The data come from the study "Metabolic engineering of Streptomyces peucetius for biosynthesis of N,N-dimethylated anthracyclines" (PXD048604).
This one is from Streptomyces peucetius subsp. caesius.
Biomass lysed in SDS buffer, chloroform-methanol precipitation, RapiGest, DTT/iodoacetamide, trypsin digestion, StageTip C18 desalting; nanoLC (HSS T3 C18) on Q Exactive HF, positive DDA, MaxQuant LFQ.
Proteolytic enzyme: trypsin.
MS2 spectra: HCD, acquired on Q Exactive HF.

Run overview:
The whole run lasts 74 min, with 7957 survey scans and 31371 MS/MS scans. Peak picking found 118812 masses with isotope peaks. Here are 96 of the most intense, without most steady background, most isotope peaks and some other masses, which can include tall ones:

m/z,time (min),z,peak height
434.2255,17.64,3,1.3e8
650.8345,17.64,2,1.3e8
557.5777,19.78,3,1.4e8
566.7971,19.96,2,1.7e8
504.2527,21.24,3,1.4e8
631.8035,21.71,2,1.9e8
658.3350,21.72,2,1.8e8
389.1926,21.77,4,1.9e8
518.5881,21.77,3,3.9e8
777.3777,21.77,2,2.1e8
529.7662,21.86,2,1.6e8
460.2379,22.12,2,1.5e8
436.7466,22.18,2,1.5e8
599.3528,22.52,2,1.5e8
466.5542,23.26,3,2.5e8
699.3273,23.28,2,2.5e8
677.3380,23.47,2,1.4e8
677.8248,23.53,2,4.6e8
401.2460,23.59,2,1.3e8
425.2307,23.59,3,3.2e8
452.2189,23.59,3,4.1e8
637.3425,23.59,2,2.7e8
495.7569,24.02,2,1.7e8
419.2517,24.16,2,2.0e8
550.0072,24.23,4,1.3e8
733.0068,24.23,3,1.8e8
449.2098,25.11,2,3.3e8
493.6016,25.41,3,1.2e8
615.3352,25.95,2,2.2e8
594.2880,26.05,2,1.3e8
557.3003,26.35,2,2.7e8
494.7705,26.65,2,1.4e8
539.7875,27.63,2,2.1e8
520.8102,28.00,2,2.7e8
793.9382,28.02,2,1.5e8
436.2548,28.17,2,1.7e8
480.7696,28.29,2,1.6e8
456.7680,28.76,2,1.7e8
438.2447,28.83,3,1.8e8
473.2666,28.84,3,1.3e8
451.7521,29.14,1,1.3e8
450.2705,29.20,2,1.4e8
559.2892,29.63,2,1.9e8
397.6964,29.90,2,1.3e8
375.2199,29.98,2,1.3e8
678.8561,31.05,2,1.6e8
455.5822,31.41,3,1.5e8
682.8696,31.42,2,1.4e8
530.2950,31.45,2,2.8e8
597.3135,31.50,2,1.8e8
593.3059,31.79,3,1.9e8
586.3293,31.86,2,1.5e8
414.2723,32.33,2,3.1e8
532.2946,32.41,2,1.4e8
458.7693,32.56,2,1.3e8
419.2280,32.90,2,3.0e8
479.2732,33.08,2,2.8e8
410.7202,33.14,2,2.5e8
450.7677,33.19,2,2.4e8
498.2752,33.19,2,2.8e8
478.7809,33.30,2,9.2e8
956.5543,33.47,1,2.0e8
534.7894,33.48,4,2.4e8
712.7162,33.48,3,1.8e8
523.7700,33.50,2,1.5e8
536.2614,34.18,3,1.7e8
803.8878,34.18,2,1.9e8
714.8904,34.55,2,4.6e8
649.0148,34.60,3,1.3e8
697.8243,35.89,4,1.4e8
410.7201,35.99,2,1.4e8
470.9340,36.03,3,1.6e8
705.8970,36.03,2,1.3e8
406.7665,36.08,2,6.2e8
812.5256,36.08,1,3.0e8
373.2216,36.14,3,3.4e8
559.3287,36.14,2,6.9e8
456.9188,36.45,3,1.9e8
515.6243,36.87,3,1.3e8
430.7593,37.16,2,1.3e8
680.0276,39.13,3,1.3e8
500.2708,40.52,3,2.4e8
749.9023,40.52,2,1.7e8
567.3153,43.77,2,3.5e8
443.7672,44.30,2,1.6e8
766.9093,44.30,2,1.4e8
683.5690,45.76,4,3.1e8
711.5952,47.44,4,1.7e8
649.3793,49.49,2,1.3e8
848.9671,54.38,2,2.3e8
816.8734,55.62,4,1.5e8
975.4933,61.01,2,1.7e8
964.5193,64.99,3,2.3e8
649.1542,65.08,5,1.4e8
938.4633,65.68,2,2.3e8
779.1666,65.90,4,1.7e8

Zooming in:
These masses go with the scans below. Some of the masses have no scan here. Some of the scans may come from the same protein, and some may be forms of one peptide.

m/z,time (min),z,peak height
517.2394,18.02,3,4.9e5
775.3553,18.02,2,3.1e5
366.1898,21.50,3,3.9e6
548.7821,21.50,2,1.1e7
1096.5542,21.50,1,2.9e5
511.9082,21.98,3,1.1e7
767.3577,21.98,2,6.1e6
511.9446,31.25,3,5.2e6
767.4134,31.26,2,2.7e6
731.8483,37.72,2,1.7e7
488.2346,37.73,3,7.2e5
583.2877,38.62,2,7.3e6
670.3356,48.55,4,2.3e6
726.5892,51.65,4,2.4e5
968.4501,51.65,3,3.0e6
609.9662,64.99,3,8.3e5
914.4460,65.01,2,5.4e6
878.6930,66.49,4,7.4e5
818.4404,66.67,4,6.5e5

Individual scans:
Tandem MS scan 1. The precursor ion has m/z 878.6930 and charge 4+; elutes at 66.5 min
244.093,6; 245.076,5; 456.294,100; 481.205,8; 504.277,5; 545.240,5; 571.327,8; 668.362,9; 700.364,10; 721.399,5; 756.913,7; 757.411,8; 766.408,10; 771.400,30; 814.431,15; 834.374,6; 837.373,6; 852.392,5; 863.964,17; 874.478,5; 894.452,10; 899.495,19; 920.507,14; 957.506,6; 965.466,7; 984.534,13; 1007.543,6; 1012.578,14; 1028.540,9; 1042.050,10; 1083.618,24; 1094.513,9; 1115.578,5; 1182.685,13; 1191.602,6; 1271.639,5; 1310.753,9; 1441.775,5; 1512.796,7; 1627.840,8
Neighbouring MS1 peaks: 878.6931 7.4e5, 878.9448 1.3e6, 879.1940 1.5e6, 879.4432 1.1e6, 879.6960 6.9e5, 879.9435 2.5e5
Candidates:
* EDVHGDKALETSFDGALVDAMQVALKAEDPIAR	very high
From: M20/M25/M40 family metallo-hydrolase (OGH68_07065, A0ABY6I5I4)
What each peak is:
m/z 244.093: int DGA
m/z 245.076: b2
m/z 456.294: y4
m/z 481.205: b4
m/z 571.327: y5
m/z 700.364: y6
m/z 721.399: y13++
m/z 756.913: y14++
m/z 757.411: y14++ iso1
m/z 771.400: y7
m/z 814.431: y15++
m/z 834.374: b8-H2O
m/z 852.392: b8
m/z 863.964: y16++
m/z 899.495: y8
m/z 920.507: y17++
m/z 965.466: b9
m/z 984.534: y19++
m/z 1012.578: y9
m/z 1042.050: y20++
m/z 1083.618: y10
m/z 1094.513: b10
m/z 1115.578: y21++
m/z 1182.685: y11
m/z 1310.753: y12
m/z 1441.775: y13
m/z 1627.840: y15

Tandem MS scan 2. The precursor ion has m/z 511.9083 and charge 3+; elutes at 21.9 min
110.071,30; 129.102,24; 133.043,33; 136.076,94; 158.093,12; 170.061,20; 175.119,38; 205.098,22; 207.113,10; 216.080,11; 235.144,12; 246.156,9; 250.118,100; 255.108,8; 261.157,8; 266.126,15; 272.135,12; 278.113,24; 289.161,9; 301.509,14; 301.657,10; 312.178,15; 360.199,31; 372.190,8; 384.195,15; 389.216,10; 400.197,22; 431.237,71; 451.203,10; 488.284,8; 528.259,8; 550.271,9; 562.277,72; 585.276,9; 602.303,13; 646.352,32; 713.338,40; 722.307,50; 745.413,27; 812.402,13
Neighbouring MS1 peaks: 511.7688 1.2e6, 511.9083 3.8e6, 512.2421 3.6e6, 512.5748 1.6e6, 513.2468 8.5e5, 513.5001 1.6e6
Candidates:
* YVHQGQVC[Carbamidomethyl]MAANR	very high
From: Aldehyde dehydrogenase family protein (OGH68_20345, A0ABY6I9A5)
What each peak is:
m/z 110.071: imm H
m/z 133.043: imm C(cam)
m/z 136.076: imm Y
m/z 158.093: y1-NH3
m/z 175.119: y1
m/z 235.144: a2
m/z 266.126: int HQ
m/z 272.135: y2-NH3
m/z 289.161: y2
m/z 360.199: y3
m/z 400.197: b3
m/z 431.237: y4
m/z 451.203: int HQGQ
m/z 528.259: b4
m/z 562.277: y5
m/z 585.276: b5
m/z 713.338: b6
m/z 722.307: y6
m/z 812.402: b7

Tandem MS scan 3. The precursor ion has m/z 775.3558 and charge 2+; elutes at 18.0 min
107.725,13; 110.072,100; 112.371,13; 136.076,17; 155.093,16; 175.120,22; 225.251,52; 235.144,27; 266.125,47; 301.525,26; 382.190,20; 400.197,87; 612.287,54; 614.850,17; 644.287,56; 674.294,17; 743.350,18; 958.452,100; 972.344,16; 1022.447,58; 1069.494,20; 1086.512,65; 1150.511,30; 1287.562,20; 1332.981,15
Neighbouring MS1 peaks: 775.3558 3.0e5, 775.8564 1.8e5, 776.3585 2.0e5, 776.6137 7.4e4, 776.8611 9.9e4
Candidates:
* YVHQGQVC[Carbamidomethyl]M[Oxidation]AANR	high
From: Aldehyde dehydrogenase family protein (OGH68_20345, A0ABY6I9A5)
What each peak is:
m/z 110.072: imm H
m/z 136.076: imm Y
m/z 175.120: y1
m/z 235.144: a2
m/z 266.125: int HQ
m/z 382.190: b3-H2O
m/z 400.197: b3
m/z 612.287: y11-CH4SO++
m/z 644.287: y11++
m/z 743.350: precursor-CH4SO++
m/z 958.452: y9-CH4SO
m/z 1022.447: y9
m/z 1086.512: y10-CH4SO
m/z 1150.511: y10
m/z 1287.562: y11

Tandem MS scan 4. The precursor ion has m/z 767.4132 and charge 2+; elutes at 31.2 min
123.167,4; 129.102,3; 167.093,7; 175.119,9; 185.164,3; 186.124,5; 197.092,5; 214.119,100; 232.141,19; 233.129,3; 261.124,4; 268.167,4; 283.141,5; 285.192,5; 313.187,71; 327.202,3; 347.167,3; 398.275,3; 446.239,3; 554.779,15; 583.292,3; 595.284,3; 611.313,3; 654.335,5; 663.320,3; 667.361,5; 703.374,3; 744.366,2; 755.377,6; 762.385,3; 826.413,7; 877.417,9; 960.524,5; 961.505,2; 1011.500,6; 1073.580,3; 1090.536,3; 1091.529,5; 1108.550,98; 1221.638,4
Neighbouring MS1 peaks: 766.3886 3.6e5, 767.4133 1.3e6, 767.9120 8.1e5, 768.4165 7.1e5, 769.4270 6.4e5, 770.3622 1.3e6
Candidates:
* VNVIPGQATAHVDGR	very high
From: M20/M25/M40 family metallo-hydrolase (OGH68_07065, A0ABY6I5I4)
What each peak is:
m/z 175.119: y1
m/z 186.124: a2
m/z 197.092: b2-NH3
m/z 214.119: b2
m/z 232.141: y2
m/z 268.167: int IPG
m/z 283.141: int PGQ
m/z 285.192: a3
m/z 313.187: b3
m/z 327.202: int NVI
m/z 347.167: y3
m/z 446.239: y4
m/z 554.779: y11++
m/z 583.292: y5
m/z 611.313: y12++
m/z 654.335: y6
m/z 755.377: y7
m/z 826.413: y8
m/z 1011.500: y10
m/z 1090.536: y11-H2O
m/z 1091.529: y11-NH3
m/z 1108.550: y11
m/z 1221.638: y12

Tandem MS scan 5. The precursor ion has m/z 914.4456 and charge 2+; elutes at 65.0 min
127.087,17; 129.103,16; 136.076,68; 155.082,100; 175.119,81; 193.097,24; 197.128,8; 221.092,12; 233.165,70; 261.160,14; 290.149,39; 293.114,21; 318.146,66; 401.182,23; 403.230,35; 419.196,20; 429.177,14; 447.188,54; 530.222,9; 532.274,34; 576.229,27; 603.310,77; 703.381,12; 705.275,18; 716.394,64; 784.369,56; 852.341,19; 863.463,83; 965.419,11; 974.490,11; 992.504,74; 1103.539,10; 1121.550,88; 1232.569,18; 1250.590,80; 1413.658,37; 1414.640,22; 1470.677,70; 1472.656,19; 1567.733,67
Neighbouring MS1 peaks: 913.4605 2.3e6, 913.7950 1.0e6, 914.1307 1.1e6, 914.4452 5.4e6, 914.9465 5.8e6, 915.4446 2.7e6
Candidates:
* FLPGYEEEFLAELDR	very high
From: M20/M25/M40 family metallo-hydrolase (OGH68_07065, A0ABY6I5I4)
What each peak is:
m/z 127.087: int PG-CO
m/z 136.076: imm Y
m/z 155.082: int PG
m/z 175.119: y1
m/z 193.097: int GY-CO
m/z 221.092: int GY
m/z 233.165: a2
m/z 261.160: b2
m/z 290.149: y2
m/z 293.114: int YE
m/z 318.146: int PGY
m/z 403.230: y3
m/z 447.188: int PGYE
m/z 532.274: y4
m/z 576.229: int PGYEE
m/z 603.310: y5
m/z 705.275: int PGYEEE
m/z 716.394: y6
m/z 784.369: y13++
m/z 863.463: y7
m/z 965.419: b8
m/z 974.490: y8-H2O
m/z 992.504: y8
m/z 1103.539: y9-H2O
m/z 1121.550: y9
m/z 1250.590: y10
m/z 1413.658: y11
m/z 1470.677: y12
m/z 1567.733: y13

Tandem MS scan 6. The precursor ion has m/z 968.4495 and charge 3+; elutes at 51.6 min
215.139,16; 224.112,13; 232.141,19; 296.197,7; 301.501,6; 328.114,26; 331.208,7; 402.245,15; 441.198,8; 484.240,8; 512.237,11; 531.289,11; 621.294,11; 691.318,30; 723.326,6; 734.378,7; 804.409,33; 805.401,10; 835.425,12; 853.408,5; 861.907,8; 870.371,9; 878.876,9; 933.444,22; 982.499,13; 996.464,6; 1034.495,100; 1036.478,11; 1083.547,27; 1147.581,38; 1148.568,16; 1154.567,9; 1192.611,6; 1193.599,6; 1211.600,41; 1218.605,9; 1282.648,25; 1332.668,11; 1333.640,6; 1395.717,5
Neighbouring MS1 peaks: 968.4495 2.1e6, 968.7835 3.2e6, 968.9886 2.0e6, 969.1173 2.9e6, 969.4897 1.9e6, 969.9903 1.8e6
Candidates:
* LTVDGTAGHGSMTNNDNAITELC[Carbamidomethyl]EAVGR	high
From: M20/M25/M40 family metallo-hydrolase (OGH68_07065, A0ABY6I5I4)
What each peak is:
m/z 215.139: b2
m/z 232.141: y2
m/z 296.197: b3-H2O
m/z 331.208: y3
m/z 402.245: y4
m/z 531.289: y5
m/z 691.318: y6
m/z 804.409: y7
m/z 870.371: b18-NH3++
m/z 878.876: b18++
m/z 933.444: y8
m/z 996.464: b11
m/z 1034.495: y9
m/z 1147.581: y10
m/z 1218.605: y11
m/z 1332.668: y12
Probably mixed in: ITPDDLAGATFTISNTGSR (2+, m/z 968.99): y6 621.294, y7 734.378, y8 835.425, y9 982.499, y10 1083.547, y12 1211.600, y14 1395.717

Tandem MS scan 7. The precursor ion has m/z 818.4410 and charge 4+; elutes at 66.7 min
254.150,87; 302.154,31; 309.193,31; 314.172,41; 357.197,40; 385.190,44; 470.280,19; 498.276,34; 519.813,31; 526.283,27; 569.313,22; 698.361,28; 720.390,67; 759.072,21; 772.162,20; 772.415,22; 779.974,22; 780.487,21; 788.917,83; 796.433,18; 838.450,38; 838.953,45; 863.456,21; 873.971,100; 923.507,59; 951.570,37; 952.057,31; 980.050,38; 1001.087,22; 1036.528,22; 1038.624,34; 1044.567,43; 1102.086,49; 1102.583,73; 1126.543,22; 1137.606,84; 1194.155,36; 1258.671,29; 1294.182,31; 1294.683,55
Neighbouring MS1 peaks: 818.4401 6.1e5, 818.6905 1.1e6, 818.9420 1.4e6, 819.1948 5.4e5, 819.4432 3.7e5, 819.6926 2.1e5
Candidates:
* SVPVGMLAELADELVAVHGQTDQQGLLRPAR	high
What each peak is:
m/z 254.150: int PVG
m/z 302.154: int GML
m/z 314.172: int LAE
m/z 385.190: int PVGM
m/z 498.276: int PVGML
m/z 519.813: y9++
m/z 526.283: y14+++
m/z 569.313: int PVGMLA
m/z 720.390: y13++
m/z 788.917: y14++
m/z 796.433: y22+++
m/z 838.450: y15++
m/z 838.953: y15++ iso1
m/z 873.971: y16++
m/z 923.507: y17++
m/z 980.050: y18++
m/z 1038.624: y9
m/z 1044.567: y19++
m/z 1102.086: y20++
m/z 1102.583: y20++ iso1
m/z 1137.606: y21++
m/z 1194.155: y22++
m/z 1258.671: y23++
m/z 1294.182: y24++
m/z 1294.683: y24++ iso1

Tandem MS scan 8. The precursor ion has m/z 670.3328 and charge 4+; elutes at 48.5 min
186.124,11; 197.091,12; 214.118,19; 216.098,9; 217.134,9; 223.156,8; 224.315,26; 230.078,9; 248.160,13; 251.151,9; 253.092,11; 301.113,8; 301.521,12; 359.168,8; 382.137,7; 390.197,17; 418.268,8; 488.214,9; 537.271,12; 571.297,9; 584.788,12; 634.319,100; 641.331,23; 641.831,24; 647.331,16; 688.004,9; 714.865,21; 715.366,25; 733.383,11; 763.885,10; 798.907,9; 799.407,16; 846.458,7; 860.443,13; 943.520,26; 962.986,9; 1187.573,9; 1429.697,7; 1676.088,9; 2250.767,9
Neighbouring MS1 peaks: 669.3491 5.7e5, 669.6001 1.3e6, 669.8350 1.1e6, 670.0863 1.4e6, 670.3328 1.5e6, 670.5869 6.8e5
Candidates:
* VDTGMIHINDGTVHDEPIVPFGGEK at M+1	high
From: Aldehyde dehydrogenase family protein (OGH68_20345, A0ABY6I9A5)
What each peak is:
m/z 197.091: b2-H2O
m/z 359.168: int PFGG
m/z 382.137: int HDE
m/z 390.197: y4
m/z 488.214: int PFGGE
m/z 537.271: y5
m/z 634.319: y6
m/z 715.366: y7-H2O
m/z 733.383: y7
m/z 846.458: y8
m/z 943.520: y9
m/z 1187.573: y11

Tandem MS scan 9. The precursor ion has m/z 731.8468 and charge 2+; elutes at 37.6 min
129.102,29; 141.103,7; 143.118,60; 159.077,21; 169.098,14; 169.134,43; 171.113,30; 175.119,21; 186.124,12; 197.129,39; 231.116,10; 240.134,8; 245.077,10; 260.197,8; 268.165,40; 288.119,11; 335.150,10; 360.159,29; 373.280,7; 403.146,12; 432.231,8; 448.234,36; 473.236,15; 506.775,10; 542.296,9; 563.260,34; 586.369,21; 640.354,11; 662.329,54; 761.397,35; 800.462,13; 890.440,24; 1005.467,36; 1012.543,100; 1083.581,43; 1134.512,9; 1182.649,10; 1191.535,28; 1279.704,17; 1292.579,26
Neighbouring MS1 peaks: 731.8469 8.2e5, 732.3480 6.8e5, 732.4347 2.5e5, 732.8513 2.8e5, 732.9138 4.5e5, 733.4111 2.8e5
Candidates:
* AVTGEDEVVDLC[Carbamidomethyl]R	very high
From: M20/M25/M40 family metallo-hydrolase (OGH68_07065, A0ABY6I5I4)
What each peak is:
m/z 143.118: a2
m/z 159.077: int TG
m/z 171.113: b2
m/z 175.119: y1
m/z 245.077: int ED
m/z 288.119: int TGE
m/z 335.150: y2
m/z 403.146: int TGED
m/z 448.234: y3
m/z 563.260: y4
m/z 662.329: y5
m/z 761.397: y6
m/z 890.440: y7
m/z 1005.467: y8
m/z 1134.512: y9
m/z 1191.535: y10
m/z 1292.579: y11

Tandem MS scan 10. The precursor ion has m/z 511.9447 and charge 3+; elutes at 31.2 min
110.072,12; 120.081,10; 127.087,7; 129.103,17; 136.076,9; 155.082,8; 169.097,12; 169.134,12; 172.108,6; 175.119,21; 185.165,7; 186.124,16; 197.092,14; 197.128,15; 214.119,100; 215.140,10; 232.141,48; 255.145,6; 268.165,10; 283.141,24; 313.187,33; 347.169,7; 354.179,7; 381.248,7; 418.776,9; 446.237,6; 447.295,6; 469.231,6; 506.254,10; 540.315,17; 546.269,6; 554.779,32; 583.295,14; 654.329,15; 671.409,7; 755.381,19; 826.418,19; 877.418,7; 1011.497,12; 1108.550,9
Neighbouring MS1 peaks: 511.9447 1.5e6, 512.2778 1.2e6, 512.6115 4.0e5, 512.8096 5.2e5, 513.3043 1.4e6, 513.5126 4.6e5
The same neutral mass as scan 4, in a different charge state and at about the same time. Recurring here: that scan's y4, y5, y6, y7, y8, y10, y11 and y11++.
Candidates:
* VNVIPGQATAHVDGR	very high
From: M20/M25/M40 family metallo-hydrolase (OGH68_07065, A0ABY6I5I4)
What each peak is:
m/z 110.072: imm H
m/z 127.087: int PG-CO
m/z 155.082: int PG
m/z 175.119: y1
m/z 186.124: a2
m/z 197.092: b2-NH3
m/z 214.119: b2
m/z 232.141: y2
m/z 268.165: int IPG
m/z 283.141: int PGQ
m/z 313.187: b3
m/z 347.169: y3
m/z 354.179: int PGQA
m/z 446.237: y4
m/z 469.231: y9-NH3++
m/z 506.254: y10++
m/z 546.269: y11-NH3++
m/z 554.779: y11++
m/z 583.295: y5
m/z 654.329: y6
m/z 755.381: y7
m/z 826.418: y8
m/z 1011.497: y10
m/z 1108.550: y11

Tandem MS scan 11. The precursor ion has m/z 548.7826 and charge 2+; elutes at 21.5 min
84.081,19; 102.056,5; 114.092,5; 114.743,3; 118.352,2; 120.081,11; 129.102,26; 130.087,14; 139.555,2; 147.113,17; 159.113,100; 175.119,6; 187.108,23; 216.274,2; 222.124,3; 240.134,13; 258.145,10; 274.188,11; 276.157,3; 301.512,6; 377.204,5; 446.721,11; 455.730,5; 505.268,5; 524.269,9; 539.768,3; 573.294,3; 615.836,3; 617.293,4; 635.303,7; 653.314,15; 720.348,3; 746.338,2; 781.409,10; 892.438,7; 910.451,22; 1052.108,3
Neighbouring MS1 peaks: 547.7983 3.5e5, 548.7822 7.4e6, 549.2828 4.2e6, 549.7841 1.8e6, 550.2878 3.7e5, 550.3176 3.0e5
Candidates:
* SVEKEFTEK	very high
From: Aldehyde dehydrogenase family protein (OGH68_20345, A0ABY6I9A5)
What each peak is:
m/z 84.081: imm K-NH3
m/z 102.056: imm E
m/z 120.081: imm F
m/z 129.102: y1-H2O
m/z 130.087: y1-NH3
m/z 147.113: y1
m/z 159.113: a2
m/z 187.108: b2
m/z 258.145: y2-H2O
m/z 276.157: y2
m/z 377.204: y3
m/z 446.721: y7-H2O++
m/z 455.730: y7++
m/z 505.268: y8++
m/z 524.269: y4
m/z 573.294: b5
m/z 635.303: y5-H2O
m/z 653.314: y5
m/z 781.409: y6
m/z 892.438: y7-H2O
m/z 910.451: y7

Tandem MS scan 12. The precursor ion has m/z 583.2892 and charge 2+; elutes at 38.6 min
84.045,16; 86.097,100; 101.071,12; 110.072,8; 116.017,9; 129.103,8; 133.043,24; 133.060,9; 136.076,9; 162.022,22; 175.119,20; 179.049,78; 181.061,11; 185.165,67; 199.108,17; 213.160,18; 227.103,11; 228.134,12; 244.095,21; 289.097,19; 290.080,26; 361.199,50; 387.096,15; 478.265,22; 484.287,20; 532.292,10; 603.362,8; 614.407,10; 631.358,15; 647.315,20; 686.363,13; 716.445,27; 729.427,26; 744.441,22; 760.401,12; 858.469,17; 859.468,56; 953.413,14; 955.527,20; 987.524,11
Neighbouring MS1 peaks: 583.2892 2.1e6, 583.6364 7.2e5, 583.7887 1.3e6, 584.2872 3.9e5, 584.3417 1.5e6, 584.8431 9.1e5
Candidates:
* VLDRFIDQC[Carbamidomethyl]	very high
From: M20/M25/M40 family metallo-hydrolase (OGH68_07065, A0ABY6I5I4)
What each peak is:
m/z 84.045: imm Q-NH3
m/z 86.097: imm L/I
m/z 101.071: imm Q
m/z 133.043: imm C(cam)
m/z 179.049: y1
m/z 185.165: a2
m/z 213.160: b2
m/z 244.095: int DQ
m/z 289.097: y2-H2O
m/z 290.080: y2-NH3
m/z 484.287: b4
m/z 532.292: int LDRF
m/z 603.362: a5
m/z 631.358: b5
m/z 716.445: a6
m/z 744.441: b6
m/z 859.468: b7
m/z 953.413: y7
m/z 987.524: b8

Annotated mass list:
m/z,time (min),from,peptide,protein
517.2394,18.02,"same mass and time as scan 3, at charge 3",YVHQGQVC[Carbamidomethyl]M[Oxidation]AANR,Aldehyde dehydrogenase family protein (A0ABY6I9A5)
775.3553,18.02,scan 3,YVHQGQVC[Carbamidomethyl]M[Oxidation]AANR,Aldehyde dehydrogenase family protein (A0ABY6I9A5)
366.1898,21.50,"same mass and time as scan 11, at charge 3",SVEKEFTEK,Aldehyde dehydrogenase family protein (A0ABY6I9A5)
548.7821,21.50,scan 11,SVEKEFTEK,Aldehyde dehydrogenase family protein (A0ABY6I9A5)
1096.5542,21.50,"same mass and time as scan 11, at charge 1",SVEKEFTEK,Aldehyde dehydrogenase family protein (A0ABY6I9A5)
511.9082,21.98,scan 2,YVHQGQVC[Carbamidomethyl]MAANR,Aldehyde dehydrogenase family protein (A0ABY6I9A5)
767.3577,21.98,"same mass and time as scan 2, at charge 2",YVHQGQVC[Carbamidomethyl]MAANR,Aldehyde dehydrogenase family protein (A0ABY6I9A5)
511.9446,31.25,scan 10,VNVIPGQATAHVDGR,M20/M25/M40 family metallo-hydrolase (A0ABY6I5I4)
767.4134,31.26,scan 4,VNVIPGQATAHVDGR,M20/M25/M40 family metallo-hydrolase (A0ABY6I5I4)
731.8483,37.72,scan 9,AVTGEDEVVDLC[Carbamidomethyl]R,M20/M25/M40 family metallo-hydrolase (A0ABY6I5I4)
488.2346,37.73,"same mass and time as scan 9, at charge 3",AVTGEDEVVDLC[Carbamidomethyl]R,M20/M25/M40 family metallo-hydrolase (A0ABY6I5I4)
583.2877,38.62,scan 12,VLDRFIDQC[Carbamidomethyl],M20/M25/M40 family metallo-hydrolase (A0ABY6I5I4)
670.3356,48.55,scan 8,VDTGMIHINDGTVHDEPIVPFGGEK at M+1,Aldehyde dehydrogenase family protein (A0ABY6I9A5)
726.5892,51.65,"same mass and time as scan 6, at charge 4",LTVDGTAGHGSMTNNDNAITELC[Carbamidomethyl]EAVGR,M20/M25/M40 family metallo-hydrolase (A0ABY6I5I4)
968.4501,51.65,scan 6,LTVDGTAGHGSMTNNDNAITELC[Carbamidomethyl]EAVGR,M20/M25/M40 family metallo-hydrolase (A0ABY6I5I4)
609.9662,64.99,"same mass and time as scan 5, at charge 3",FLPGYEEEFLAELDR,M20/M25/M40 family metallo-hydrolase (A0ABY6I5I4)
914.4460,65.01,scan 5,FLPGYEEEFLAELDR,M20/M25/M40 family metallo-hydrolase (A0ABY6I5I4)
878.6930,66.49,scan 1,EDVHGDKALETSFDGALVDAMQVALKAEDPIAR,M20/M25/M40 family metallo-hydrolase (A0ABY6I5I4)
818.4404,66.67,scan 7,SVPVGMLAELADELVAVHGQTDQQGLLRPAR,-

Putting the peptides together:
- Scans 1, 4, 5, 6, 9, 10 and 12: 6 peptides of M20/M25/M40 family metallo-hydrolase (OGH68_07065, A0ABY6I5I4). These scans cover residues 9-21, 211-238, 305-334, 343-375 and 433-441 of its 441 residues.
- Scans 2, 3, 8 and 11: 3 peptides of Aldehyde dehydrogenase family protein (OGH68_20345, A0ABY6I9A5). These scans cover residues 280-292, 298-306 and 428-452 of its 485 residues.